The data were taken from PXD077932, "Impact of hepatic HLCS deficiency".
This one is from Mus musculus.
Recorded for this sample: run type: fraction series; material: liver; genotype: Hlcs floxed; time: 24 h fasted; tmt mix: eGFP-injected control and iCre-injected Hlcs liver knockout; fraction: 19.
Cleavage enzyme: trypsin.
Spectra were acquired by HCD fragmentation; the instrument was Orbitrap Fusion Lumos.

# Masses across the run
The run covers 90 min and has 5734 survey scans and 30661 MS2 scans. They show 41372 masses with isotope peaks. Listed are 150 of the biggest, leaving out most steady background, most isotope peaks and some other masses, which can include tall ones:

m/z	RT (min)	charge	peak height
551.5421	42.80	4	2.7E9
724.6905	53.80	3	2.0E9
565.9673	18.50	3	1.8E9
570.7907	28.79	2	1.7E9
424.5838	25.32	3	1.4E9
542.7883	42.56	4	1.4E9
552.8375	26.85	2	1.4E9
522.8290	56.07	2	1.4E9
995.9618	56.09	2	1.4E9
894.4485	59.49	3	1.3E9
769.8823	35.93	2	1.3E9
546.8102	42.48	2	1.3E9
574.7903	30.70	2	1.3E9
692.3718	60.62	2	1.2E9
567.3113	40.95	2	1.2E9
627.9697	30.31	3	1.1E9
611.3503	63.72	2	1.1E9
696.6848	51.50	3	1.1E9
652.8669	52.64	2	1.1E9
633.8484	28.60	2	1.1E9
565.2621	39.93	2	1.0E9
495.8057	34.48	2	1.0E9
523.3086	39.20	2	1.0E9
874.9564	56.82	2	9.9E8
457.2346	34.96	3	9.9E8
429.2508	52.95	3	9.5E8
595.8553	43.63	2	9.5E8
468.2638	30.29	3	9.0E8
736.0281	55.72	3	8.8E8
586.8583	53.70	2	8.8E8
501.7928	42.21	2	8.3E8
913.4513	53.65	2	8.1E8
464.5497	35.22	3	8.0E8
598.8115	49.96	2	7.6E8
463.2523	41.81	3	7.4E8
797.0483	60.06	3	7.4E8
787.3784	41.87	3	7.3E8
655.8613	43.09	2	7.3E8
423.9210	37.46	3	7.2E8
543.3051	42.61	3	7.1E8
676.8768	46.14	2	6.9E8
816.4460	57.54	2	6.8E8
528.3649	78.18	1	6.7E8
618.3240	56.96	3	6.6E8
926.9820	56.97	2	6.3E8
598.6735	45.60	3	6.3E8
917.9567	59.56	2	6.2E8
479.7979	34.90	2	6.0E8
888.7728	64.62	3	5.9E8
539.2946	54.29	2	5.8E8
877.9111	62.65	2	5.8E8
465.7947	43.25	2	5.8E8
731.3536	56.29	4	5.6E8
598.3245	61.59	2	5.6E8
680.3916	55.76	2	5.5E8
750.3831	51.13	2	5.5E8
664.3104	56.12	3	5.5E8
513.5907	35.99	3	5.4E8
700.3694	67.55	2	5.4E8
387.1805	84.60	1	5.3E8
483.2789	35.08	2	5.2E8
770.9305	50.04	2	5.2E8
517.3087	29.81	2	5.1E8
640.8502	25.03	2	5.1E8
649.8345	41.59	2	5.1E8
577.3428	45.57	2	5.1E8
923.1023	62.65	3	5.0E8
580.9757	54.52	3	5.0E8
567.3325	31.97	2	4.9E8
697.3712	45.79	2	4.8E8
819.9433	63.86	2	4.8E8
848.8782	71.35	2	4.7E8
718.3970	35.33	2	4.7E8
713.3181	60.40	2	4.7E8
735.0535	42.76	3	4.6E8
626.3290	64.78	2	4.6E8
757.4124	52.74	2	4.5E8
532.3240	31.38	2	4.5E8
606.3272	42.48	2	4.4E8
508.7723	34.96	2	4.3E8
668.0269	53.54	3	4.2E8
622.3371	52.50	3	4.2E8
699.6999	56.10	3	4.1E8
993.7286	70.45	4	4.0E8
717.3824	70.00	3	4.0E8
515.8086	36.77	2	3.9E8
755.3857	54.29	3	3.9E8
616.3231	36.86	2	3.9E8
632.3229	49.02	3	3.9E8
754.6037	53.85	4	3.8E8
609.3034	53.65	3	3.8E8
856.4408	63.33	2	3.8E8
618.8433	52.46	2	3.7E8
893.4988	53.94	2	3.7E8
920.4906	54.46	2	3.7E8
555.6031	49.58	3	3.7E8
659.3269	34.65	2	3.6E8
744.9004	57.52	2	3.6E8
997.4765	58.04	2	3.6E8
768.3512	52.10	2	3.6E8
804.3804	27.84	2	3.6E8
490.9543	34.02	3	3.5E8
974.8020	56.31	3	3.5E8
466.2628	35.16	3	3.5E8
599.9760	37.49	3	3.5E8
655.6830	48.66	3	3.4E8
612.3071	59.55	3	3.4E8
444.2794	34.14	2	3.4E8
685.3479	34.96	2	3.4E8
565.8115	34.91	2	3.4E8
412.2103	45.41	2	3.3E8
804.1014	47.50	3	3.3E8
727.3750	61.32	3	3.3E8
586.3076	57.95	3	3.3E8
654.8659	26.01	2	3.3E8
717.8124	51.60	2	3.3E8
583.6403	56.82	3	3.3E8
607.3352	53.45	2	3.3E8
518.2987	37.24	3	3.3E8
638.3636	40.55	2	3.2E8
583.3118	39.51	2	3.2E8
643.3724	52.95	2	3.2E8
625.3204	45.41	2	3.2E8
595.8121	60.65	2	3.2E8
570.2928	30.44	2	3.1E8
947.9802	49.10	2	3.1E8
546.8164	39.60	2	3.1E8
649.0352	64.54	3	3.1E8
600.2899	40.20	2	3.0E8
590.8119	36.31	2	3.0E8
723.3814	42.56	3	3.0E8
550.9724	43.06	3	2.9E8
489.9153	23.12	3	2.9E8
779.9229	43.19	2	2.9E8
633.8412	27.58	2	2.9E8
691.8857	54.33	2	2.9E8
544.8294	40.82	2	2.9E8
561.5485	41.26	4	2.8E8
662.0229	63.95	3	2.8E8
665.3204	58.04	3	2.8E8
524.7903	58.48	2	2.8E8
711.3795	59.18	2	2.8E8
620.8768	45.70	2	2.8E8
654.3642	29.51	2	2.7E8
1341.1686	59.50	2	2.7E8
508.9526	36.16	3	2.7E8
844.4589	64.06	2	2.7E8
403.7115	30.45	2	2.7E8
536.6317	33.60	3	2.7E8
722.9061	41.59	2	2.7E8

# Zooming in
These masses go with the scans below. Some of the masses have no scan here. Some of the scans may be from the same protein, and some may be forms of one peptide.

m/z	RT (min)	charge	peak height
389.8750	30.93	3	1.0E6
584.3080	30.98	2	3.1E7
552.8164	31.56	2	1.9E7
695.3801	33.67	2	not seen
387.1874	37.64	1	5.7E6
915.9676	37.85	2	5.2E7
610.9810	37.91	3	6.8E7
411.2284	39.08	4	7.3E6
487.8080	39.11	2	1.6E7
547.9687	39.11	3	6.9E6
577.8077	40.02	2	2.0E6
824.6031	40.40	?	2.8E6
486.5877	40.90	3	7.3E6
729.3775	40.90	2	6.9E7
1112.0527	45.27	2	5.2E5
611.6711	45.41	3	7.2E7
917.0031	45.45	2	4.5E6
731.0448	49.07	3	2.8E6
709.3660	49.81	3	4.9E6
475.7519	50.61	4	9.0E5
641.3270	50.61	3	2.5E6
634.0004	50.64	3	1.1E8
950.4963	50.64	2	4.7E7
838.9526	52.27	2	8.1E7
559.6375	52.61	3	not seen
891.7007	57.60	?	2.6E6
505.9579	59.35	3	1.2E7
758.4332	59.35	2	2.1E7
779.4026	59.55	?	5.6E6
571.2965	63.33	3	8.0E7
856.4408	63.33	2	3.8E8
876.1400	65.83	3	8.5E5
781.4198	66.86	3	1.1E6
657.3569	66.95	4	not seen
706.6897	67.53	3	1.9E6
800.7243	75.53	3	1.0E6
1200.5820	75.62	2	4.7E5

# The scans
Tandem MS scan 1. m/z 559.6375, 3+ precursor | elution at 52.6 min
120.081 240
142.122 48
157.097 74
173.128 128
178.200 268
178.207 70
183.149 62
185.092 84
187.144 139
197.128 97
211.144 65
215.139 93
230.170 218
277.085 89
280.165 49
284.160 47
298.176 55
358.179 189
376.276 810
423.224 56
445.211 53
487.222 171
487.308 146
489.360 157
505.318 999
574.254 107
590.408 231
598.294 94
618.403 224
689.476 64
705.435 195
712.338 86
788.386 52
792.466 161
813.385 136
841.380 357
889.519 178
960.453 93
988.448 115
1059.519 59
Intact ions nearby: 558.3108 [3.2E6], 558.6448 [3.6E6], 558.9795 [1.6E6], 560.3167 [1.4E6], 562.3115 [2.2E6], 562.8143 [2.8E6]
Peak assignments: 376.276 (y1 +K(+229.16)), 505.318 (y2 +E), 618.403 (y3 +I), 705.435 (y4 +S), 792.466 (y5 +S), 889.519 (y6 +P), 215.139 (b2 +IT), 788.386 (b7), 487.308 (y2-H2O), 197.128 (b2-H2O), 284.160 (b3-H2O), 187.144 (a2), 157.097 (internal SP-CO), 183.149 (internal PL-CO), 185.092 (internal SP), 211.144 (internal PL), 277.085 (internal M(+15.99)E), 280.165 (internal SPL-H2O), 298.176 (internal SPL), 358.179 (internal PLM(+15.99)), 445.211 (internal SPLM(+15.99)), 487.222 (internal PLM(+15.99)E), 230.170 (intact tag)
Best candidate: ITSPLM(+15.99)EPSSIEK(+229.16)
Chance of being right: 95%
Not ruled out: none found

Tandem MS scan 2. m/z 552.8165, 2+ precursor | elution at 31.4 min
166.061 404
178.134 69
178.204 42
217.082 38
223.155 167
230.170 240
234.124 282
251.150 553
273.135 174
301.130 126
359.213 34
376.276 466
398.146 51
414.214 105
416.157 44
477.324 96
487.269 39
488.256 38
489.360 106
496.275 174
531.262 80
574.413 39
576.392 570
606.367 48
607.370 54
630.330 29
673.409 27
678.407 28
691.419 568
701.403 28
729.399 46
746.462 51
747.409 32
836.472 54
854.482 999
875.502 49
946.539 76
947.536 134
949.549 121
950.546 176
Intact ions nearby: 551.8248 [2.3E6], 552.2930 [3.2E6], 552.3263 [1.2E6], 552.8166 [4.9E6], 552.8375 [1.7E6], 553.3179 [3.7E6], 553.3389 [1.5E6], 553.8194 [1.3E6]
Peak assignments: 376.276 (y1 +K(+229.16)), 489.360 (y2 +I), 576.392 (y3 +S), 691.419 (y4 +D), 854.482 (y5 +Y), 496.275 (y6 2+ +H), 251.150 (b2 +IH), 414.214 (b3 +Y), 673.409 (y4-H2O), 836.472 (y5-H2O), 487.269 (y6-H2O 2+), 223.155 (a2), 273.135 (internal HY-CO), 301.130 (internal HY), 416.157 (internal HYD), 230.170 (intact tag)
Best candidate: IHYDSIK(+229.16)
Chance of being right: 99%
Not ruled out: none found

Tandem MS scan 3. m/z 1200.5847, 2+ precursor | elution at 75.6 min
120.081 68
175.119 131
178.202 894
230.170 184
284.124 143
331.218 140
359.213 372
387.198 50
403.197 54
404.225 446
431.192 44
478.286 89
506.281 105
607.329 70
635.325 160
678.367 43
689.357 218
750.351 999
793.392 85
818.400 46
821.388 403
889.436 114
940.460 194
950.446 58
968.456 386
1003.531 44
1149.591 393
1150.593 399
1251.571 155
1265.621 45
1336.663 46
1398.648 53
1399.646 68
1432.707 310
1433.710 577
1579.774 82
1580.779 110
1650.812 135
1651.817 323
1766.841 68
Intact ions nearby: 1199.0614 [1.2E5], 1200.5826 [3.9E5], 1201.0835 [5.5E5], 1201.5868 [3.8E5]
Peak assignments: 175.119 (y1 +R), 404.225 (y3 +QT), 689.357 (y6 +GID), 818.400 (y7 +E), 889.436 (y8 +A), 1149.591 (y10 +FI), 1432.707 (y13 +PAD), 1579.774 (y14 +F), 1650.812 (y15 +A), 359.213 (b1 +(+229.16)-E), 506.281 (b2 +F), 635.325 (b3 +E), 750.351 (b4 +D), 821.388 (b5 +A), 968.456 (b6 +F), 1251.571 (b9 +PAD), 1398.648 (b10 +F), 387.198 (y3-NH3), 950.446 (b6-H2O), 331.218 (a1), 478.286 (a2), 607.329 (a3), 793.392 (a5), 940.460 (a6), 284.124 (internal PAD), 431.192 (internal DAFP), 120.081 (Imm-F), 230.170 (intact tag), 1150.593 (y10 isotope), 1399.646 (b10 isotope), 1580.779 (y14 isotope)
Best candidate: (+229.16)-EFEDAFPADFIAEGIDQTR
Chance of being right: 99%
Not ruled out: none found

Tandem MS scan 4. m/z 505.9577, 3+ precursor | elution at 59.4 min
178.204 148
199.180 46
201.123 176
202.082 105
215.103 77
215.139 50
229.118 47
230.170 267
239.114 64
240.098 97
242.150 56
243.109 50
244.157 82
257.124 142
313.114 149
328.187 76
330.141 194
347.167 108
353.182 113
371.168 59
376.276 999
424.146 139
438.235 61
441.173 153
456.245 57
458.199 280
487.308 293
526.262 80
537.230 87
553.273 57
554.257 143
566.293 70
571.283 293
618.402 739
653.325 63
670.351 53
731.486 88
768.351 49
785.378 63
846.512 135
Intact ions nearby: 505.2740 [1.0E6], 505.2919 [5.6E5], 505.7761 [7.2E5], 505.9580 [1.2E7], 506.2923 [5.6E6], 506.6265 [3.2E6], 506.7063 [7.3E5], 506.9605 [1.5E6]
Peak assignments: 376.276 (y1 +K(+229.16)), 618.402 (y3 +IE), 731.486 (y4 +I), 846.512 (y5 +D), 202.082 (b2 +SN), 330.141 (b3 +Q), 458.199 (b4 +Q), 571.283 (b5 +L), 670.351 (b6 +V), 785.378 (b7 +D), 487.308 (y2-H2O), 244.157 (y2-H2O 2+), 313.114 (b3-NH3), 441.173 (b4-NH3), 553.273 (b5-H2O), 554.257 (b5-NH3), 653.325 (b6-NH3), 768.351 (b7-NH3), 201.123 (internal DI-CO), 215.103 (internal VD), 229.118 (internal DI), 242.150 (internal QL), 243.109 (internal NQ), 257.124 (internal QQ), 328.187 (internal LVD), 371.168 (internal NQQ), 456.245 (internal QLVD), 230.170 (intact tag)
Best candidate: SNQQLVDIIEK(+229.16)
Chance of being right: 99%
Not ruled out: none found

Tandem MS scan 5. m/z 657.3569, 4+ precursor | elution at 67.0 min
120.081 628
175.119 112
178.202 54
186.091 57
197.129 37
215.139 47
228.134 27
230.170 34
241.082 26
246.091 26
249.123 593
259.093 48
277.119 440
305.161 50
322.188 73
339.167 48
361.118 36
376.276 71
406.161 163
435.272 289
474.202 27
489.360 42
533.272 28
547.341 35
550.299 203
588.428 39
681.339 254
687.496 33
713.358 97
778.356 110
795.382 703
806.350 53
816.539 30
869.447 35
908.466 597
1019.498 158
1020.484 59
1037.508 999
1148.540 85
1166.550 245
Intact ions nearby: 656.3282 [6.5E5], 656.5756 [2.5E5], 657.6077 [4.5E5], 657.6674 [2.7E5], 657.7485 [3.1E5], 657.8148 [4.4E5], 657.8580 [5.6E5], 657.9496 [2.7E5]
Peak assignments: 376.276 (y1 +K(+229.16)), 489.360 (y2 +L), 588.428 (y3 +V), 687.496 (y4 +V), 816.539 (y5 +E), 713.358 (b6), 869.447 (b8 +VG), 120.081 (Imm-F), 230.170 (intact tag)
Best candidate: QRVEAEVGESLFQEAHEVVLK(+229.16)
Chance of being right: 90%
Not ruled out: none found

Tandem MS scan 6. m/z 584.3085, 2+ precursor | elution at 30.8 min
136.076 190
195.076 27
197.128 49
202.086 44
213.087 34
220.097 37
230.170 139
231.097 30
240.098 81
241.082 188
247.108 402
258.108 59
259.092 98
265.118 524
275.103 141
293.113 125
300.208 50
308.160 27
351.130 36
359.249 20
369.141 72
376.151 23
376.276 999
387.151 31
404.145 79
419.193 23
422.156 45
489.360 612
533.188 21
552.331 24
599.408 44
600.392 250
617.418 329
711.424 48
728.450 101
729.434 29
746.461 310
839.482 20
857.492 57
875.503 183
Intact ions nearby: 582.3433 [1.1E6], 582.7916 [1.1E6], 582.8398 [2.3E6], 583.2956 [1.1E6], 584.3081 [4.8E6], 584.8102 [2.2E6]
Peak assignments: 376.276 (y1 +K(+229.16)), 489.360 (y2 +I), 617.418 (y3 +Q), 746.461 (y4 +E), 875.503 (y5 +E), 293.113 (b2 +EY), 422.156 (b3 +E), 359.249 (y1-NH3), 599.408 (y3-H2O), 600.392 (y3-NH3), 728.450 (y4-H2O), 729.434 (y4-NH3), 857.492 (y5-H2O), 275.103 (b2-H2O), 404.145 (b3-H2O), 533.188 (b4-H2O), 265.118 (a2), 231.097 (internal EE-CO), 240.098 (internal EQ-H2O), 241.082 (internal EE-H2O), 258.108 (internal EQ), 259.092 (internal EE), 369.141 (internal EEQ-H2O), 387.151 (internal EEQ), 136.076 (Imm-Y), 230.170 (intact tag)
Best candidate: EYEEQIK(+229.16)
Chance of being right: 95%
Not ruled out: none found

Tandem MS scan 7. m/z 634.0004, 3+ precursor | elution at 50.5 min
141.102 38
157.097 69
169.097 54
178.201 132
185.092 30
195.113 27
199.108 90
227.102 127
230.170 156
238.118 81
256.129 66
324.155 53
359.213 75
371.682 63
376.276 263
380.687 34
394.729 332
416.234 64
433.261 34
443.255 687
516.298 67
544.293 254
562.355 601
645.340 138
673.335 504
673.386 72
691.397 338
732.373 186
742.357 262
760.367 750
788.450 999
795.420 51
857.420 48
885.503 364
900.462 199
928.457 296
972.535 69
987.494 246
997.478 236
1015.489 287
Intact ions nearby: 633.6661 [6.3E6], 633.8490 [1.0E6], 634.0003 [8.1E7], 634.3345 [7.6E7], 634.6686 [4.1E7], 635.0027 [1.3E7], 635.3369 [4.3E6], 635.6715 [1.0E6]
Peak assignments: 376.276 (y1 +K(+229.16)), 562.355 (y2 +W), 691.397 (y3 +E), 788.450 (y4 +P), 394.729 (y4 2+), 885.503 (y5 +P), 443.255 (y5 2+), 972.535 (y6 +S), 359.213 (b1 +(+229.16)-E), 416.234 (b2 +G), 544.293 (b3 +Q), 673.335 (b4 +E), 760.367 (b5 +S), 857.420 (b6 +P), 928.457 (b7 +A), 1015.489 (b8 +S), 673.386 (y3-H2O), 742.357 (b5-H2O), 997.478 (b8-H2O), 516.298 (a3), 645.340 (a4), 732.373 (a5), 900.462 (a7), 987.494 (a8), 141.102 (internal PA-CO), 157.097 (internal SP-CO), 169.097 (internal PA), 185.092 (internal SP), 195.113 (internal PP), 199.108 (internal PE-CO), 227.102 (internal PE), 238.118 (internal SPA-H2O), 256.129 (internal SPA), 324.155 (internal PPE), 230.170 (intact tag)
Best candidate: (+229.16)-EGQESPASPPEWK(+229.16)
Chance of being right: 99%
Not ruled out: none found

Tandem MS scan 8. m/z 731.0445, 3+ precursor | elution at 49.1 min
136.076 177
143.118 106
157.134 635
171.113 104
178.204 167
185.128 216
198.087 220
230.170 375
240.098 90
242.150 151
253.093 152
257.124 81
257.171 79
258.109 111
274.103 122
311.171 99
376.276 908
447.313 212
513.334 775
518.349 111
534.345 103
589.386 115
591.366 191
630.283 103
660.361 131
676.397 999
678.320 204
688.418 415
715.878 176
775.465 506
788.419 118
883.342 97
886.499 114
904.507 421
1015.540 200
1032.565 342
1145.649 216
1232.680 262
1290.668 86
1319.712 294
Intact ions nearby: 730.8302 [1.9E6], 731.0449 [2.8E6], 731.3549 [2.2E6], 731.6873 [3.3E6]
Peak assignments: 376.276 (y1 +K(+229.16)), 513.334 (y2 +H), 257.171 (y2 2+), 676.397 (y3 +Y), 775.465 (y4 +V), 904.507 (y5 +E), 1032.565 (y6 +Q), 1145.649 (y7 +L), 1232.680 (y8 +S), 1319.712 (y9 +S), 660.361 (y9 2+), 788.419 (y12 2+ +GAQ), 185.128 (b2 +AI), 242.150 (b3 +G), 886.499 (y5-H2O), 1015.540 (y6-NH3), 715.878 (y10-NH3 2+), 311.171 (b4-H2O), 157.134 (a2), 143.118 (internal IG-CO), 171.113 (internal IG), 240.098 (internal QE-H2O), 257.124 (internal GAQ), 258.109 (internal QE), 274.103 (internal SEG), 136.076 (Imm-Y), 230.170 (intact tag)
Best candidate: AIGSASEGAQSSLQEVYHK(+229.16)
Chance of being right: 99%
Not ruled out: none found

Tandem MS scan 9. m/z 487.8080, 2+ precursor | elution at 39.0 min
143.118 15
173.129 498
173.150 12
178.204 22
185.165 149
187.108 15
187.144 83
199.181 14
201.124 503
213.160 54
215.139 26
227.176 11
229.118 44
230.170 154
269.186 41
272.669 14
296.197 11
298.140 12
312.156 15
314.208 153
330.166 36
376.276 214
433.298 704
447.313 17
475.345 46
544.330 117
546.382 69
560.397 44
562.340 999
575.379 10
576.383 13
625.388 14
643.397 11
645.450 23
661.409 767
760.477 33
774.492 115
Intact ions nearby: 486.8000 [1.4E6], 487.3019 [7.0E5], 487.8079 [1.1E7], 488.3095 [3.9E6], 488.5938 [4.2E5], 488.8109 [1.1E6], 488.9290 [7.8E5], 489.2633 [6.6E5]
Peak assignments: 376.276 (y1 +K(+229.16)), 433.298 (y2 +G), 562.340 (y3 +E), 661.409 (y4 +V), 774.492 (y5 +I), 201.124 (b2 +SL), 314.208 (b3 +I), 544.330 (y3-H2O), 643.397 (y4-H2O), 296.197 (b3-H2O), 173.129 (a2), 185.165 (internal IV-CO), 199.181 (internal LI-CO), 213.160 (internal IV), 227.176 (internal LI), 229.118 (internal VE), 230.170 (intact tag)
Best candidate: SLIVEGK(+229.16)
Chance of being right: 50%
Not ruled out: SILVEGK(+229.16), 50%
I/L variants: identical fragment masses.

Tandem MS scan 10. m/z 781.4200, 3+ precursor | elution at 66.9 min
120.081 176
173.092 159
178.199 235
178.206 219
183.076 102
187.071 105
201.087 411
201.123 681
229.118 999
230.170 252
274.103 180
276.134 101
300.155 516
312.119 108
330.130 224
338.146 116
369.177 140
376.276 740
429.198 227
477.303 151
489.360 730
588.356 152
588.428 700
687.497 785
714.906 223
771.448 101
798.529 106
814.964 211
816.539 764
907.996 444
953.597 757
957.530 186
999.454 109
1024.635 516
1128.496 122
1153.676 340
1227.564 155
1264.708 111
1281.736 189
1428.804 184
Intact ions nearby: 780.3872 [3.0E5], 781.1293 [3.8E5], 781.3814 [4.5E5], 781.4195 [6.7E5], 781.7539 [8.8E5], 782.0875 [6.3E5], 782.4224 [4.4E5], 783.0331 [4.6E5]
Compared with scan 5, the neutral mass is about 284.16 Da lighter. Recurring here: that scan's y1, y2, y3, y4 and y5. Moved by the same mass: scan 5's b6 to 429.198 (b4 here).
Peak assignments: 376.276 (y1 +K(+229.16)), 489.360 (y2 +L), 588.428 (y3 +V), 687.497 (y4 +V), 816.539 (y5 +E), 953.597 (y6 +H), 477.303 (y6 2+), 1024.635 (y7 +A), 1153.676 (y8 +E), 1281.736 (y9 +Q), 1428.804 (y10 +F), 714.906 (y10 2+), 771.448 (y11 2+ +L), 814.964 (y12 2+ +S), 907.996 (y14 2+ +GE), 957.530 (y15 2+ +V), 229.118 (b2 +VE), 300.155 (b3 +A), 429.198 (b4 +E), 798.529 (y5-H2O), 1264.708 (y9-NH3), 201.123 (a2), 173.092 (internal EA-CO), 183.076 (internal EA-H2O), 187.071 (internal GE), 201.087 (internal EA), 274.103 (internal GES), 276.134 (internal FQ), 312.119 (internal EAE-H2O), 330.130 (internal EAE), 338.146 (internal EAH), 120.081 (Imm-F), 230.170 (intact tag)
Best candidate: VEAEVGESLFQEAHEVVLK(+229.16)
Chance of being right: 99%
Not ruled out: none found

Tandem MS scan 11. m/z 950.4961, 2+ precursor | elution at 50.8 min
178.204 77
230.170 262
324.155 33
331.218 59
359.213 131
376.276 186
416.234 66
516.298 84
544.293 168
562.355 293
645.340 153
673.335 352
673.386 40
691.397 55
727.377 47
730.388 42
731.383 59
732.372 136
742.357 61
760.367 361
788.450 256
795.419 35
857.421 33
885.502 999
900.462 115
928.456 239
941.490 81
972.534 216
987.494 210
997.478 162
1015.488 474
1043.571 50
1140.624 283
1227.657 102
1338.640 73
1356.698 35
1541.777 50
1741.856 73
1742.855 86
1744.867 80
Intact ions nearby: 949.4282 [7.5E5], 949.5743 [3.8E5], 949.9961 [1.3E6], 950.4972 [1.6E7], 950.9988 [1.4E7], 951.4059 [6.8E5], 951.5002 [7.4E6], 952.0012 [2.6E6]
The same neutral mass as scan 7, in a different charge state and at about the same time. Recurring here: scan 7's b7, b8, y1, y2, y3, y4, y5 and y6.
Peak assignments: 376.276 (y1 +K(+229.16)), 562.355 (y2 +W), 691.397 (y3 +E), 788.450 (y4 +P), 885.502 (y5 +P), 972.534 (y6 +S), 1043.571 (y7 +A), 1140.624 (y8 +P), 1227.657 (y9 +S), 1356.698 (y10 +E), 1541.777 (y12 +GQ), 359.213 (b1 +(+229.16)-E), 416.234 (b2 +G), 544.293 (b3 +Q), 673.335 (b4 +E), 760.367 (b5 +S), 857.421 (b6 +P), 928.456 (b7 +A), 1015.488 (b8 +S), 1338.640 (b11 +PPE), 673.386 (y3-H2O), 742.357 (b5-H2O), 997.478 (b8-H2O), 331.218 (a1), 516.298 (a3), 645.340 (a4), 732.372 (a5), 900.462 (a7), 987.494 (a8), 941.490 (p-H2O 2+), 324.155 (internal PPE), 230.170 (intact tag)
Best candidate: (+229.16)-EGQESPASPPEWK(+229.16)
Chance of being right: 99%
Not ruled out: none found

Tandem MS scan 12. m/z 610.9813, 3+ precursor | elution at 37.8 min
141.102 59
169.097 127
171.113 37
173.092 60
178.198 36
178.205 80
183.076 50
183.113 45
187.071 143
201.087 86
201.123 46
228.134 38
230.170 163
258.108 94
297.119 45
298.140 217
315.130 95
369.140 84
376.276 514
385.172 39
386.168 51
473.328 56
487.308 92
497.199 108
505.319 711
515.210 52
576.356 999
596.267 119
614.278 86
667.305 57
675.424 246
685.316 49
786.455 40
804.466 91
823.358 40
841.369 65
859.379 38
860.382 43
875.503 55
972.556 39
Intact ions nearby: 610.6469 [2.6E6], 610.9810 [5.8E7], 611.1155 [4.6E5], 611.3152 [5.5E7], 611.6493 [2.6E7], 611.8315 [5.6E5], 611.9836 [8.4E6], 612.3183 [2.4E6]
Peak assignments: 376.276 (y1 +K(+229.16)), 505.319 (y2 +E), 576.356 (y3 +A), 675.424 (y4 +V), 804.466 (y5 +E), 875.503 (y6 +A), 972.556 (y7 +P), 201.087 (b2 +EA), 258.108 (b3 +G), 515.210 (b5 +EQ), 614.278 (b6 +V), 685.316 (b7 +A), 859.379 (b9 +SS), 487.308 (y2-H2O), 786.455 (y5-H2O), 183.076 (b2-H2O), 369.140 (b4-H2O), 497.199 (b5-H2O), 596.267 (b6-H2O), 667.305 (b7-H2O), 841.369 (b9-H2O), 173.092 (a2), 141.102 (internal PA-CO), 169.097 (internal PA), 171.113 (internal VA), 187.071 (internal GE), 228.134 (internal QV), 297.119 (internal GEQ-H2O), 298.140 (internal PAE), 315.130 (internal GEQ), 385.172 (internal SPAE), 386.168 (internal AGEQ), 230.170 (intact tag), 860.382 (b9 isotope)
Best candidate: EAGEQVASSPAEVAEK(+229.16)
Chance of being right: 99%
Not ruled out: none found

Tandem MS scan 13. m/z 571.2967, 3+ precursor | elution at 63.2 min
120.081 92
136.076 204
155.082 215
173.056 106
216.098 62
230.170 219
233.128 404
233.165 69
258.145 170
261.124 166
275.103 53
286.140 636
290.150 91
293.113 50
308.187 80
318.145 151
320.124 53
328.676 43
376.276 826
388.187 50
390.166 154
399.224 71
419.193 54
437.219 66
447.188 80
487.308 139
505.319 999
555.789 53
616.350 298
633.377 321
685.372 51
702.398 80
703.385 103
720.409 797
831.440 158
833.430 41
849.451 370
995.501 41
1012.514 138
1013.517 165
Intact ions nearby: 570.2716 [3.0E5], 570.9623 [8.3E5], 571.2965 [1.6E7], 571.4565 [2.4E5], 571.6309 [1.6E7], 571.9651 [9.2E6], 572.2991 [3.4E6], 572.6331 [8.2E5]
Peak assignments: 376.276 (y1 +K(+229.16)), 505.319 (y2 +E), 633.377 (y3 +Q), 720.409 (y4 +S), 849.451 (y5 +E), 1012.514 (y6 +Y), 173.056 (b2 +DG), 286.140 (b3 +L), 399.224 (b4 +L), 487.308 (y2-H2O), 616.350 (y3-NH3), 308.187 (y3-H2O 2+), 702.398 (y4-H2O), 703.385 (y4-NH3), 831.440 (y5-H2O), 258.145 (a3), 155.082 (internal GP), 216.098 (internal SQ), 233.128 (internal PY-CO), 261.124 (internal PY), 275.103 (internal YE-H2O), 293.113 (internal YE), 318.145 (internal GPY), 390.166 (internal PYE), 447.188 (internal GPYE), 120.081 (Imm-F), 136.076 (Imm-Y), 230.170 (intact tag), 1013.517 (y6 isotope)
Best candidate: DGLLFGPYESQEK(+229.16)
Chance of being right: 99%
Not ruled out: none found

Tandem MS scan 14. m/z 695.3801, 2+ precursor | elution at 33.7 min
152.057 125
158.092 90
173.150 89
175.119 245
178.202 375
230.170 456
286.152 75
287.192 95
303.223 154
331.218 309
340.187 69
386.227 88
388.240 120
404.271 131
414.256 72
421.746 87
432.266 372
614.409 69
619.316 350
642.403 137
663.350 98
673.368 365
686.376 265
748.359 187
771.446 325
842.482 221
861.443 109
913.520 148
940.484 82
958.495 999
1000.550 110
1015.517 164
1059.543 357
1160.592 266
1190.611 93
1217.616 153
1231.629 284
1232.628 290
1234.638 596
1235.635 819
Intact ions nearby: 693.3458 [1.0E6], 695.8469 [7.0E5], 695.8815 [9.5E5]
Peak assignments: 175.119 (y1 +R), 619.316 (y7), 748.359 (y8 +E), 861.443 (y9 +I), 958.495 (y10 +P), 1059.543 (y11 +T), 331.218 (b1 +(+229.16)-T), 432.266 (b2 +T), 642.403 (b4 +PI), 771.446 (b5 +E), 842.482 (b6 +A), 913.520 (b7 +A), 1000.550 (b8 +S), 158.092 (y1-NH3), 286.152 (y3-NH3), 940.484 (y10-H2O), 414.256 (b2-H2O), 303.223 (a1), 404.271 (a2), 614.409 (a4), 686.376 (p-H2O 2+), 340.187 (internal PIE), 230.170 (intact tag)
Best candidate: (+229.16)-TTPIEAASSGAR
Chance of being right: 99%
Not ruled out: none found

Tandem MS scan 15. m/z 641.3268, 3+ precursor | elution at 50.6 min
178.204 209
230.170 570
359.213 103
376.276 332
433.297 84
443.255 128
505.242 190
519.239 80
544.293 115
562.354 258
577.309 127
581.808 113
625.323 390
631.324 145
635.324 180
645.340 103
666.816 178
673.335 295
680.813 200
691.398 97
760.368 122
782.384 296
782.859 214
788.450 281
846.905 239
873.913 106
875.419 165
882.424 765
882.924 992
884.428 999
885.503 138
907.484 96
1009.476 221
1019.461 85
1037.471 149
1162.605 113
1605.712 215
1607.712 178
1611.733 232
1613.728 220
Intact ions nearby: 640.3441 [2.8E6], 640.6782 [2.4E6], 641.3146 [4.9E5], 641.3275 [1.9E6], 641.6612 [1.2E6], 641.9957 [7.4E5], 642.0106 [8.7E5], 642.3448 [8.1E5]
Peak assignments: no assignments
Best candidate: unassigned

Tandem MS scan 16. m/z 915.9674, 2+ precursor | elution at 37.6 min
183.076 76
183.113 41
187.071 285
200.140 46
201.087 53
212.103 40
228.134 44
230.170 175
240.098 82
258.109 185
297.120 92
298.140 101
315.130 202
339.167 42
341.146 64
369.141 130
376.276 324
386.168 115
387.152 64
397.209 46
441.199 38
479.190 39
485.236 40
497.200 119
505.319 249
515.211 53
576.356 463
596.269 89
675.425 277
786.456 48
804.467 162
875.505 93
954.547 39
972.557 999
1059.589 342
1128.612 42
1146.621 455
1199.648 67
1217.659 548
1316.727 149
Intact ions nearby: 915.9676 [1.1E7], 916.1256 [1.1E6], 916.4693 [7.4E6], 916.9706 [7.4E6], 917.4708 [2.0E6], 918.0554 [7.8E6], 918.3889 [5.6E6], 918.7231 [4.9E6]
Same neutral mass as scan 12, at another charge and at about the same time. Shared peaks include scan 12's b5, y1, y2, y3, y4, y5, y6 and y7.
Peak assignments: 376.276 (y1 +K(+229.16)), 505.319 (y2 +E), 576.356 (y3 +A), 675.425 (y4 +V), 804.467 (y5 +E), 875.505 (y6 +A), 972.557 (y7 +P), 1059.589 (y8 +S), 1146.621 (y9 +S), 1217.659 (y10 +A), 1316.727 (y11 +V), 201.087 (b2 +EA), 258.109 (b3 +G), 387.152 (b4 +E), 515.211 (b5 +Q), 786.456 (y5-H2O), 954.547 (y7-H2O), 1128.612 (y9-H2O), 1199.648 (y10-H2O), 183.076 (b2-H2O), 240.098 (b3-H2O), 369.141 (b4-H2O), 497.200 (b5-H2O), 596.269 (b6-H2O), 187.071 (internal GE), 200.140 (internal QV-CO), 228.134 (internal QV), 297.120 (internal GEQ-H2O), 298.140 (internal PAE), 315.130 (internal GEQ), 386.168 (internal AGEQ), 397.209 (internal PAEV), 230.170 (intact tag)
Best candidate: EAGEQVASSPAEVAEK(+229.16)
Chance of being right: 99%
Not ruled out: none found

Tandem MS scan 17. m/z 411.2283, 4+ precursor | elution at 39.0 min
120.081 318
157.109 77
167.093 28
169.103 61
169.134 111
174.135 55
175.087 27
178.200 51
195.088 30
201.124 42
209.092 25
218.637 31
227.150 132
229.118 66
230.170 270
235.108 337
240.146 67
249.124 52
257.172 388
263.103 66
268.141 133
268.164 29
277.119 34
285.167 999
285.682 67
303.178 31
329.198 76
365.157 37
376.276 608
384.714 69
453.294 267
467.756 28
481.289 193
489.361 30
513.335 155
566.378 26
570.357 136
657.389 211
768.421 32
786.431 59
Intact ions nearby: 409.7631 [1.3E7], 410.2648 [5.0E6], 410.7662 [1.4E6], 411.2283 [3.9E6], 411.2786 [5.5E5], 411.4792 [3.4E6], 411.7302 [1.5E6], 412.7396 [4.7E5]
Peak assignments: 376.276 (y1 +K(+229.16)), 513.335 (y2 +H), 257.172 (y2 2+), 570.357 (y3 +G), 285.682 (y3 2+), 657.389 (y4 +S), 329.198 (y4 2+), 786.431 (y5 +E), 285.167 (b2 +RQ), 481.289 (b4 +PV), 768.421 (y5-H2O), 384.714 (y5-H2O 2+), 268.141 (b2-NH3), 453.294 (a4), 167.093 (internal GH-CO), 195.088 (internal GH), 201.124 (internal LD-CO), 229.118 (internal LD), 235.108 (internal DF-CO), 249.124 (internal FE-CO), 263.103 (internal DF), 277.119 (internal FE), 120.081 (Imm-F), 230.170 (intact tag)
Best candidate: RQPVLDFESGHK(+229.16)
Chance of being right: 99%
Not ruled out: none found

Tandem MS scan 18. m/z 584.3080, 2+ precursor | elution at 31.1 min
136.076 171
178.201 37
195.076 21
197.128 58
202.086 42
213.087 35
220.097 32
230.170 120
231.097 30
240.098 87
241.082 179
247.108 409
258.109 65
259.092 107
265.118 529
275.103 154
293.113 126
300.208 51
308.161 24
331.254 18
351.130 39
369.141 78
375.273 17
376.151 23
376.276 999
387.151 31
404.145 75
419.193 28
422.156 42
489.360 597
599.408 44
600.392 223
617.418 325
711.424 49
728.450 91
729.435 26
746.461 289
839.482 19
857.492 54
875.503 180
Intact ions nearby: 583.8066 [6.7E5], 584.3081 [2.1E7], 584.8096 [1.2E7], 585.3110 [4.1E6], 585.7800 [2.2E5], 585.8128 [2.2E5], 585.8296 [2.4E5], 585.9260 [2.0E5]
The same precursor as scan 6 and at about the same time. Shared peaks include scan 6's b2, b3, y1, y2, y3, y4 and y5.
Peak assignments: 376.276 (y1 +K(+229.16)), 489.360 (y2 +I), 617.418 (y3 +Q), 746.461 (y4 +E), 875.503 (y5 +E), 293.113 (b2 +EY), 422.156 (b3 +E), 599.408 (y3-H2O), 600.392 (y3-NH3), 728.450 (y4-H2O), 729.435 (y4-NH3), 857.492 (y5-H2O), 275.103 (b2-H2O), 404.145 (b3-H2O), 265.118 (a2), 231.097 (internal EE-CO), 240.098 (internal EQ-H2O), 241.082 (internal EE-H2O), 258.109 (internal EQ), 259.092 (internal EE), 369.141 (internal EEQ-H2O), 387.151 (internal EEQ), 136.076 (Imm-Y), 230.170 (intact tag)
Best candidate: EYEEQIK(+229.16)
Chance of being right: 95%
Not ruled out: none found

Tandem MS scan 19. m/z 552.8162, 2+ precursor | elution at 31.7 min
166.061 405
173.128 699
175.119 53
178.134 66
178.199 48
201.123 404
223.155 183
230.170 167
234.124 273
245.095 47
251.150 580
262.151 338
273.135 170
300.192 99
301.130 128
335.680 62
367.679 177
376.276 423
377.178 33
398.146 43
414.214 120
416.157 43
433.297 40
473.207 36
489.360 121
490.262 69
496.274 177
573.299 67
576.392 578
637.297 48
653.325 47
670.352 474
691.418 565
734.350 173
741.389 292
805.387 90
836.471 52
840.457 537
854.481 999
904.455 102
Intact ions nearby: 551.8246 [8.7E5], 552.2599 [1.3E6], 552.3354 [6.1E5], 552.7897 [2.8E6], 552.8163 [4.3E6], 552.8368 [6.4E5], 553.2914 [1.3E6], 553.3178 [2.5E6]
The same precursor as scan 2 and at about the same time. Recurring here: scan 2's b2, b3, y1, y2, y3, y4, y5 and y6 2+.
Peak assignments: 376.276 (y1 +K(+229.16)), 489.360 (y2 +I), 576.392 (y3 +S), 691.418 (y4 +D), 854.481 (y5 +Y), 496.274 (y6 2+ +H), 251.150 (b2 +IH), 414.214 (b3 +Y), 836.471 (y5-H2O), 223.155 (a2), 173.128 (internal SI-CO), 201.123 (internal SI), 273.135 (internal HY-CO), 301.130 (internal HY), 416.157 (internal HYD), 230.170 (intact tag)
Best candidate: IHYDSIK(+229.16)
Chance of being right: 99%
Not ruled out: none found

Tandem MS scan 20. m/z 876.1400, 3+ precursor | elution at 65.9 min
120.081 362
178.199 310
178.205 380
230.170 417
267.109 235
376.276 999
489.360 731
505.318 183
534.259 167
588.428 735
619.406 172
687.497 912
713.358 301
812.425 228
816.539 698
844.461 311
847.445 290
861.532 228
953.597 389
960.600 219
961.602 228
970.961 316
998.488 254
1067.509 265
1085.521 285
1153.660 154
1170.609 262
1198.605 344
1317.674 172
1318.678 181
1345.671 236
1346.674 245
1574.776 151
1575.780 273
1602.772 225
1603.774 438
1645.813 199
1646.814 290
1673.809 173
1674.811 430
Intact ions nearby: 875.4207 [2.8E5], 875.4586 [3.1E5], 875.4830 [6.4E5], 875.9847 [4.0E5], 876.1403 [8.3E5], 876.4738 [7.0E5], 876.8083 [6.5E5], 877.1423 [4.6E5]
The same neutral mass as scan 5, in a different charge state. Recurring here: scan 5's b6, y1, y2, y3, y4 and y5.
Peak assignments: 376.276 (y1 +K(+229.16)), 489.360 (y2 +L), 588.428 (y3 +V), 687.497 (y4 +V), 816.539 (y5 +E), 953.597 (y6 +H), 713.358 (b6), 812.425 (b7 +V), 998.488 (b9 +GE), 1085.521 (b10 +S), 1198.605 (b11 +L), 1345.671 (b12 +F), 1602.772 (b14 +QE), 1673.809 (b15 +A), 1067.509 (b10-H2O), 534.259 (b10-H2O 2+), 1170.609 (a11), 1317.674 (a12), 1574.776 (a14), 1645.813 (a15), 267.109 (internal HE), 120.081 (Imm-F), 230.170 (intact tag), 1318.678 (a12 isotope), 1346.674 (b12 isotope), 1575.780 (a14 isotope), 1646.814 (a15 isotope)
Best candidate: QRVEAEVGESLFQEAHEVVLK(+229.16)
Chance of being right: 99%
Not ruled out: none found

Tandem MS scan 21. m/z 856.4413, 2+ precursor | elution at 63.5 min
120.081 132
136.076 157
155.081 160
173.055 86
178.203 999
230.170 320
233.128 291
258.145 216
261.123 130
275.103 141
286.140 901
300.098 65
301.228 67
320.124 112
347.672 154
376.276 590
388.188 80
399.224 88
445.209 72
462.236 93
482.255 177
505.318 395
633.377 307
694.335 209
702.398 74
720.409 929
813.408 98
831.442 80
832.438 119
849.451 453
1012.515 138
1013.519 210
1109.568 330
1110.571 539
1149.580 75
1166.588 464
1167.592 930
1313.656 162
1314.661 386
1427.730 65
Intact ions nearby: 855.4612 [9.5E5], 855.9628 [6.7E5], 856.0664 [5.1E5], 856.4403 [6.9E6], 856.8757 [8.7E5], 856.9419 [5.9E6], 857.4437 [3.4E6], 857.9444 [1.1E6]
The same neutral mass as scan 13, in a different charge state and at about the same time. The peaks in common include scan 13's b3, b4, y1, y2, y3, y4, y5 and y6.
Peak assignments: 376.276 (y1 +K(+229.16)), 505.318 (y2 +E), 633.377 (y3 +Q), 720.409 (y4 +S), 849.451 (y5 +E), 1012.515 (y6 +Y), 1109.568 (y7 +P), 1166.588 (y8 +G), 1313.656 (y9 +F), 173.055 (b2 +DG), 286.140 (b3 +L), 399.224 (b4 +L), 702.398 (y4-H2O), 831.442 (y5-H2O), 258.145 (a3), 155.081 (internal GP), 233.128 (internal PY-CO), 261.123 (internal PY), 120.081 (Imm-F), 136.076 (Imm-Y), 230.170 (intact tag)
Best candidate: DGLLFGPYESQEK(+229.16)
Chance of being right: 99%
Not ruled out: none found

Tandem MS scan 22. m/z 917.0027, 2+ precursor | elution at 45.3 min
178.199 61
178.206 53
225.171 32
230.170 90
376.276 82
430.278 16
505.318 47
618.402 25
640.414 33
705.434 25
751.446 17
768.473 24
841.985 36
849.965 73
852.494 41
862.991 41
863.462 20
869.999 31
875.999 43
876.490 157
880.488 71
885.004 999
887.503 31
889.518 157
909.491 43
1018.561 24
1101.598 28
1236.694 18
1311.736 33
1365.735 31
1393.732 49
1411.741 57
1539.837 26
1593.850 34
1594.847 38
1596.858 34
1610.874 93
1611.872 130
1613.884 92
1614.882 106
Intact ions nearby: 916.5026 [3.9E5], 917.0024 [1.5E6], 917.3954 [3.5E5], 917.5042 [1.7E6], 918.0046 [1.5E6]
Against scan 1, the neutral mass is about 156.10 Da heavier. Recurring here: scan 1's y1, y2, y3, y4 and y6.
Peak assignments: 376.276 (y1 +K(+229.16)), 505.318 (y2 +E), 618.402 (y3 +I), 705.434 (y4 +S), 889.518 (y6 +PS), 1018.561 (y7 +E), 1101.598 (y8-CH4SO), 1311.736 (y10-CH4SO), 751.446 (b7-CH4SO), 880.488 (b8-CH4SO), 1393.732 (b13-CH4SO), 885.004 (p-CH4SO 2+), 230.170 (intact tag)
Best candidate: RITSPLM(+15.99)EPSSIEK(+229.16)
Chance of being right: 90%
Not ruled out: none found

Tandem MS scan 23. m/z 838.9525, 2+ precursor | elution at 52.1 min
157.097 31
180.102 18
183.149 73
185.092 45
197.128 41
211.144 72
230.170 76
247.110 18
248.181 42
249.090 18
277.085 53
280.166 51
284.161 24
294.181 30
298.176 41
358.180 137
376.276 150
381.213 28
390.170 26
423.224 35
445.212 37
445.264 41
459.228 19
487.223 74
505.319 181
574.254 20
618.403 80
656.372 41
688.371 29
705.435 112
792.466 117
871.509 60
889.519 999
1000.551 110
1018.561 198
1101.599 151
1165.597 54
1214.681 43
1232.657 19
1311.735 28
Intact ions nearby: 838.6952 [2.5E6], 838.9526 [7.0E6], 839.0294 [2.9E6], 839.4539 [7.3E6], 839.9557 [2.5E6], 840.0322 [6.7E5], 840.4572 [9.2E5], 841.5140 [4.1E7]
Same neutral mass as scan 1, at another charge. Recurring here: that scan's y1, y2, y3, y4, y5 and y6.
Peak assignments: 376.276 (y1 +K(+229.16)), 505.319 (y2 +E), 618.403 (y3 +I), 705.435 (y4 +S), 792.466 (y5 +S), 889.519 (y6 +P), 445.264 (y6 2+), 1018.561 (y7 +E), 1165.597 (y8 +M(+15.99)), 688.371 (y10 2+ +PL), 871.509 (y6-H2O), 1000.551 (y7-H2O), 1101.599 (y8-CH4SO), 1214.681 (y9-CH4SO), 1311.735 (y10-CH4SO), 656.372 (y10-CH4SO 2+), 197.128 (b2-H2O), 284.161 (b3-H2O), 381.213 (b4-H2O), 157.097 (internal SP-CO), 183.149 (internal PL-CO), 185.092 (internal SP), 211.144 (internal PL), 249.090 (internal M(+15.99)E-CO), 277.085 (internal M(+15.99)E), 280.166 (internal SPL-H2O), 298.176 (internal SPL), 358.180 (internal PLM(+15.99)), 390.170 (internal LM(+15.99)E), 445.212 (internal SPLM(+15.99)), 487.223 (internal PLM(+15.99)E), 230.170 (intact tag)
Best candidate: ITSPLM(+15.99)EPSSIEK(+229.16)
Chance of being right: 99%
Not ruled out: none found

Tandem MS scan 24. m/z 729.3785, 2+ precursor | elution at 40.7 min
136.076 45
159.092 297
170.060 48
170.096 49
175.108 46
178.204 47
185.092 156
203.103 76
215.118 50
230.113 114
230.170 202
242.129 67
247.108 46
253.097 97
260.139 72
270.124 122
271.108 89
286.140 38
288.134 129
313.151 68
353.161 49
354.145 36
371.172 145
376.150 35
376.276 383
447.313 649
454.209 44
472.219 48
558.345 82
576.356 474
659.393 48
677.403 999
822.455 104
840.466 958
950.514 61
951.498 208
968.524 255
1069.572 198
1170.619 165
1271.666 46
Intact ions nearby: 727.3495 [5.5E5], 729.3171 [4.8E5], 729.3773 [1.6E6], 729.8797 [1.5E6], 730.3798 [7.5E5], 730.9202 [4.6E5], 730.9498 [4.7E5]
Peak assignments: 376.276 (y1 +K(+229.16)), 447.313 (y2 +A), 576.356 (y3 +E), 677.403 (y4 +T), 840.466 (y5 +Y), 968.524 (y6 +Q), 1069.572 (y7 +T), 1170.619 (y8 +T), 1271.666 (y9 +T), 288.134 (b2 +WT), 558.345 (y3-H2O), 659.393 (y4-H2O), 822.455 (y5-H2O), 950.514 (y6-H2O), 951.498 (y6-NH3), 270.124 (b2-H2O), 371.172 (b3-H2O), 472.219 (b4-H2O), 260.139 (a2), 175.108 (internal TT-CO), 185.092 (internal TT-H2O), 203.103 (internal TT), 230.113 (internal TQ), 136.076 (Imm-Y), 159.092 (Imm-W), 230.170 (intact tag)
Best candidate: WTTTQYTEAK(+229.16)
Chance of being right: 99%
Not ruled out: none found

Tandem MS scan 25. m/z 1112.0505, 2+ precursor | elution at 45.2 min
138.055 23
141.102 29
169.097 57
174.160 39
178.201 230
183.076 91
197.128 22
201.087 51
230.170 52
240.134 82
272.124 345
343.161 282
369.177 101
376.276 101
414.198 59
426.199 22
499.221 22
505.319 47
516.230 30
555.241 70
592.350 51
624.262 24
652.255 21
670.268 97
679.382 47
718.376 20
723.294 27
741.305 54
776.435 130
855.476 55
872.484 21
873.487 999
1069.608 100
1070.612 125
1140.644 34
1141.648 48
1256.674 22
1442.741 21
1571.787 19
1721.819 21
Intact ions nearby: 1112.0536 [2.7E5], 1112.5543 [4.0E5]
Peak assignments: 376.276 (y1 +K(+229.16)), 505.319 (y2 +E), 592.350 (y3 +S), 679.382 (y4 +S), 776.435 (y5 +P), 873.487 (y6 +P), 1069.608 (y8 +PV), 1140.644 (y9 +A), 201.087 (b2 +(+42.01)-SA), 272.124 (b3 +A), 343.161 (b4 +A), 414.198 (b5 +A), 855.476 (y6-H2O), 183.076 (b2-H2O), 141.102 (internal AP-CO), 169.097 (internal AP), 197.128 (internal PV), 240.134 (internal AAP), 369.177 (internal PAAE), 426.199 (internal PAAEG), 555.241 (internal PAAEGE), 230.170 (intact tag), 1070.612 (y8 isotope)
Best candidate: (+42.01)-SAAAAPAAEGEDAPVPPSSEK(+229.16)
Chance of being right: 99%
Not ruled out: none found

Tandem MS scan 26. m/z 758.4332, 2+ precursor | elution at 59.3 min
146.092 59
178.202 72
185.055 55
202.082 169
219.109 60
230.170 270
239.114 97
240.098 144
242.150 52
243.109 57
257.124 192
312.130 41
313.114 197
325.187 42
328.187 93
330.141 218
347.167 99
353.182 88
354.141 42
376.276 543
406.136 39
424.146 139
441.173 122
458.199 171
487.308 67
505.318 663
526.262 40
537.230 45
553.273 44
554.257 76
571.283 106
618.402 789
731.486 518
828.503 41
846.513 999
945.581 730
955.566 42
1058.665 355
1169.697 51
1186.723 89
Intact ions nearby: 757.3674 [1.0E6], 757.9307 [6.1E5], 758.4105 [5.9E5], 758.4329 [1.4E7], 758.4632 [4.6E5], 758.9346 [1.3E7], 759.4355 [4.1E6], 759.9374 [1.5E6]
Same neutral mass as scan 4, at another charge and at about the same time. Shared peaks include scan 4's b2, b3, b4, b5, y1, y3, y4 and y5.
Peak assignments: 376.276 (y1 +K(+229.16)), 505.318 (y2 +E), 618.402 (y3 +I), 731.486 (y4 +I), 846.513 (y5 +D), 945.581 (y6 +V), 1058.665 (y7 +L), 1186.723 (y8 +Q), 202.082 (b2 +SN), 330.141 (b3 +Q), 458.199 (b4 +Q), 571.283 (b5 +L), 487.308 (y2-H2O), 828.503 (y5-H2O), 1169.697 (y8-NH3), 185.055 (b2-NH3), 312.130 (b3-H2O), 313.114 (b3-NH3), 441.173 (b4-NH3), 553.273 (b5-H2O), 554.257 (b5-NH3), 242.150 (internal QL), 243.109 (internal NQ), 257.124 (internal QQ), 328.187 (internal LVD), 230.170 (intact tag)
Best candidate: SNQQLVDIIEK(+229.16)
Chance of being right: 99%
Not ruled out: none found

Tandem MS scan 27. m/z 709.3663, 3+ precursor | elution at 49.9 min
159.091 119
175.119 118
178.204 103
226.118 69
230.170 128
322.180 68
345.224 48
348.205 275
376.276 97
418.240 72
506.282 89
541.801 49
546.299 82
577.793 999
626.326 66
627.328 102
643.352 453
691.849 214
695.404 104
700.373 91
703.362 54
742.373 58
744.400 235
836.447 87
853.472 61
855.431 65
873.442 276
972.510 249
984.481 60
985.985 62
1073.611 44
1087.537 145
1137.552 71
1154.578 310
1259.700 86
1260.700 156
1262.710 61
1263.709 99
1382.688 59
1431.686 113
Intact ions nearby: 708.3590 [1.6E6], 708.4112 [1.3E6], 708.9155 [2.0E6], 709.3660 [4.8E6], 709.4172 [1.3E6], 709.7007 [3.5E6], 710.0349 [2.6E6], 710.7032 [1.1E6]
Peak assignments: 175.119 (y1 +R), 418.240 (y4 +GSV), 546.299 (y5 +Q), 643.352 (y6 +P), 322.180 (y6 2+), 744.400 (y7 +T), 873.442 (y8 +E), 972.510 (y9 +V), 1087.537 (y10 +D), 1431.686 (y13 +GTW), 695.404 (b4), 348.205 (b4 2+), 853.472 (b6 +GT), 1154.578 (b8 +WD), 577.793 (b8 2+), 627.328 (b9 2+ +V), 1382.688 (b10 +E), 691.849 (b10 2+), 742.373 (b11 2+ +T), 626.326 (y6-NH3), 855.431 (y8-H2O), 836.447 (b6-NH3), 1137.552 (b8-NH3), 703.362 (p-H2O 3+), 226.118 (internal PQ), 159.091 (Imm-W), 230.170 (intact tag)
Best candidate: (+229.16)-PRPDGTWDVETPQGSVR
Chance of being right: 99%
Not ruled out: none found

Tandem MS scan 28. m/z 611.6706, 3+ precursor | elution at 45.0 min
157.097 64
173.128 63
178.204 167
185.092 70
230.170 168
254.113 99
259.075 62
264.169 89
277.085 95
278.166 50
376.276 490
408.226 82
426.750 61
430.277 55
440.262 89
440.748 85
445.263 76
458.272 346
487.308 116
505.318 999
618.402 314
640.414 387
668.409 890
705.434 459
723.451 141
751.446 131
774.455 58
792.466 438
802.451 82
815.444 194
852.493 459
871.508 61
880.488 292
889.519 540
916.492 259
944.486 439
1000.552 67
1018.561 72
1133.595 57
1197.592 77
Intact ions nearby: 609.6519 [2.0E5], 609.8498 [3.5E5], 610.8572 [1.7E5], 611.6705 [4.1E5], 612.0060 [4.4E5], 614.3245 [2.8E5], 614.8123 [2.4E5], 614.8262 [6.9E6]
The same neutral mass as scan 22, at another charge and at about the same time. The peaks in common include scan 22's y1, y2, y3, y4, y6 and y7.
Peak assignments: 376.276 (y1 +K(+229.16)), 505.318 (y2 +E), 618.402 (y3 +I), 705.434 (y4 +S), 792.466 (y5 +S), 889.519 (y6 +P), 445.263 (y6 2+), 1018.561 (y7 +E), 458.272 (b4), 278.166 (b5 2+ +P), 668.409 (b6 +L), 815.444 (b7 +M(+15.99)), 408.226 (b7 2+), 944.486 (b8 +E), 487.308 (y2-H2O), 774.455 (y5-H2O), 871.508 (y6-H2O), 1000.552 (y7-H2O), 440.262 (b4-H2O), 751.446 (b7-CH4SO), 880.488 (b8-CH4SO), 1197.592 (b11-H2O), 430.277 (a4), 640.414 (a6), 916.492 (a8), 157.097 (internal SP-CO), 185.092 (internal SP), 259.075 (internal M(+15.99)E-H2O), 277.085 (internal M(+15.99)E), 230.170 (intact tag)
Best candidate: RITSPLM(+15.99)EPSSIEK(+229.16)
Chance of being right: 99%
Not ruled out: none found

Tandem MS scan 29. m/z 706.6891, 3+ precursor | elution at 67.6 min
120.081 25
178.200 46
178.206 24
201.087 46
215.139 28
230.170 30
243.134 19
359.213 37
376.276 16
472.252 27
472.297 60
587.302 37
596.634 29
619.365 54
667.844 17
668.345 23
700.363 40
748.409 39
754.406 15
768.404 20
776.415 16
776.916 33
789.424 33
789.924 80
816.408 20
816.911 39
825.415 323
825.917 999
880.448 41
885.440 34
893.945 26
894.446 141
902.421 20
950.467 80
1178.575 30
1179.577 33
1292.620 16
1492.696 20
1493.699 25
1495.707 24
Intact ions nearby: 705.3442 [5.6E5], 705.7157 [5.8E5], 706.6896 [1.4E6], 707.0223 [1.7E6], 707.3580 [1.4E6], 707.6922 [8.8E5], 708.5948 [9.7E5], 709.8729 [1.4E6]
Peak assignments: 359.213 (b1 +(+229.16)-E), 472.297 (b2 +L), 619.365 (b3 +F), 748.409 (b4 +E), 950.467 (b6 +SD), 1178.575 (b8 +LD), 667.844 (b9 2+ +R), 825.415 (b12 2+ +ISD), 893.945 (b13 2+ +H), 201.087 (y2-H2O), 816.408 (b12-H2O 2+), 885.440 (b13-NH3 2+), 472.252 (internal DRIS), 120.081 (Imm-F), 230.170 (intact tag), 668.345 (b9 2+ isotope), 816.911 (b12-H2O 2+ isotope), 1179.577 (b8 isotope)
Best candidate: (+229.16)-ELFESDLDRISDHLEA
Chance of being right: 99%
Not ruled out: none found

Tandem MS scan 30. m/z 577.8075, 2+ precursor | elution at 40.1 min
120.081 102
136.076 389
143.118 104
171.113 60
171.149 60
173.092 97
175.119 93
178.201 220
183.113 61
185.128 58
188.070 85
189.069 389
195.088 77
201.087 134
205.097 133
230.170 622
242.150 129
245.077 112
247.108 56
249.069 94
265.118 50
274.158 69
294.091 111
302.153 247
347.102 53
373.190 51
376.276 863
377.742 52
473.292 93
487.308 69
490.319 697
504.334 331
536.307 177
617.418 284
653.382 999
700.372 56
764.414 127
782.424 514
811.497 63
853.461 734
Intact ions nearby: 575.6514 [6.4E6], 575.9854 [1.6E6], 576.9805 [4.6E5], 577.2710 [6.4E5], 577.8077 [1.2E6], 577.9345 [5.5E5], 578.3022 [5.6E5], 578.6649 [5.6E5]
Peak assignments: 376.276 (y1 +K(+229.16)), 490.319 (y2 +N), 653.382 (y3 +Y), 782.424 (y4 +E), 853.461 (y5 +A), 189.069 (b2 +MG), 302.153 (b3 +I), 373.190 (b4 +A), 473.292 (y2-NH3), 764.414 (y4-H2O), 274.158 (a3), 143.118 (internal GI-CO), 171.113 (internal GI), 173.092 (internal AE-CO), 185.128 (internal IA), 201.087 (internal AE), 242.150 (internal GIA), 136.076 (Imm-Y), 230.170 (intact tag)
Best candidate: MGIAEYNK(+229.16)
Chance of being right: 99%
Not ruled out: none found

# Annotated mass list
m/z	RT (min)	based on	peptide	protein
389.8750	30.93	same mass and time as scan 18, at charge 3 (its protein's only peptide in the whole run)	EYEEQIK(+229.16)	Gimap4 (or a close relative) (rests on one peptide)
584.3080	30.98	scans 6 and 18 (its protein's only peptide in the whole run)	EYEEQIK(+229.16)	Gimap4 (or a close relative) (rests on one peptide)
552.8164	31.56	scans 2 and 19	IHYDSIK(+229.16)	Dmgdh
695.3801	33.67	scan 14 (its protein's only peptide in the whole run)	(+229.16)-TTPIEAASSGAR	Hcls1 (rests on one peptide)
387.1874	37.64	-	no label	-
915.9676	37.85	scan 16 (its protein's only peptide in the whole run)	EAGEQVASSPAEVAEK(+229.16)	Hibadh (rests on one peptide)
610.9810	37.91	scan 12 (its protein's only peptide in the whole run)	EAGEQVASSPAEVAEK(+229.16)	Hibadh (rests on one peptide)
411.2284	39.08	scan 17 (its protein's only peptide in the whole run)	RQPVLDFESGHK(+229.16)	Dcaf8 (rests on one peptide)
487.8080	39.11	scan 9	SLIVEGK(+229.16) (I or L uncertain)	Dek (or a close relative)
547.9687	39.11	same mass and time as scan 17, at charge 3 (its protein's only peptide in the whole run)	RQPVLDFESGHK(+229.16)	Dcaf8 (rests on one peptide)
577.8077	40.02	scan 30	MGIAEYNK(+229.16)	Iars1
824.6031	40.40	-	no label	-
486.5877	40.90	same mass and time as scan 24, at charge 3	WTTTQYTEAK(+229.16)	Dmgdh
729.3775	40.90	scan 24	WTTTQYTEAK(+229.16)	Dmgdh
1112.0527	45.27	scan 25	(+42.01)-SAAAAPAAEGEDAPVPPSSEK(+229.16)	Dek
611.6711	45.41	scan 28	RITSPLM(+15.99)EPSSIEK(+229.16)	Psma5
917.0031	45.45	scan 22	RITSPLM(+15.99)EPSSIEK(+229.16)	Psma5
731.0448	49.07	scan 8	AIGSASEGAQSSLQEVYHK(+229.16)	Psma5
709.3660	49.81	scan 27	(+229.16)-PRPDGTWDVETPQGSVR	Dmgdh
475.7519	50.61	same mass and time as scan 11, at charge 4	(+229.16)-EGQESPASPPEWK(+229.16)	Dmgdh
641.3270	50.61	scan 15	no label	-
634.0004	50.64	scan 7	(+229.16)-EGQESPASPPEWK(+229.16)	Dmgdh
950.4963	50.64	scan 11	(+229.16)-EGQESPASPPEWK(+229.16)	Dmgdh
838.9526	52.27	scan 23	ITSPLM(+15.99)EPSSIEK(+229.16)	Psma5
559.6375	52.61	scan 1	ITSPLM(+15.99)EPSSIEK(+229.16)	Psma5
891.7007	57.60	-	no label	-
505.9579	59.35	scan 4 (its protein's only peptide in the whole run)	SNQQLVDIIEK(+229.16)	Psme3 (rests on one peptide)
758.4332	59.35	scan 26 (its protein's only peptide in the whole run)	SNQQLVDIIEK(+229.16)	Psme3 (rests on one peptide)
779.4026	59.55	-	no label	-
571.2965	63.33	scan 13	DGLLFGPYESQEK(+229.16)	Dmgdh
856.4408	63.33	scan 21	DGLLFGPYESQEK(+229.16)	Dmgdh
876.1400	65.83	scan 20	QRVEAEVGESLFQEAHEVVLK(+229.16)	Gstt3
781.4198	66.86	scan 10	VEAEVGESLFQEAHEVVLK(+229.16)	Gstt3
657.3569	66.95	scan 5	QRVEAEVGESLFQEAHEVVLK(+229.16)	Gstt3
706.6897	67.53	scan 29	(+229.16)-ELFESDLDRISDHLEA	Dmgdh
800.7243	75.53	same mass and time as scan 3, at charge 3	(+229.16)-EFEDAFPADFIAEGIDQTR	Iars1
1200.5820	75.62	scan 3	(+229.16)-EFEDAFPADFIAEGIDQTR	Iars1

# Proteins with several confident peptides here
- Scans 1, 8, 22, 23 and 28: 3 peptides of Proteasome subunit alpha type-5 (Psma5, Q9Z2U1). These scans cover residues 53-66 and 169-187 of its 241 residues.
- Scans 2, 7, 11, 13, 19, 21, 24, 27 and 29: 6 peptides of Dimethylglycine dehydrogenase, mitochondrial (Dmgdh, Q9DBT9). These scans cover residues 28-40, 101-107, 217-233, 298-310, 329-344 and 428-437 of its 869 residues.
- Scans 3 and 30: 2 peptides of Isoleucine--tRNA ligase, cytoplasmic (Iars1, Q8BU30). These scans cover residues 111-118 and 547-565 of its 1262 residues.
- Scans 5, 10 and 20: 2 peptides of Glutathione S-transferase theta-3 (Gstt3, Q99L20). These scans cover residues 196-216 of its 241 residues.
- Scans 9 and 25: 2 peptides of Protein DEK (Dek, Q7TNV0). These scans cover residues 2-22 and 55-61 of its 380 residues. 1 of the peptides could also come from a close relative.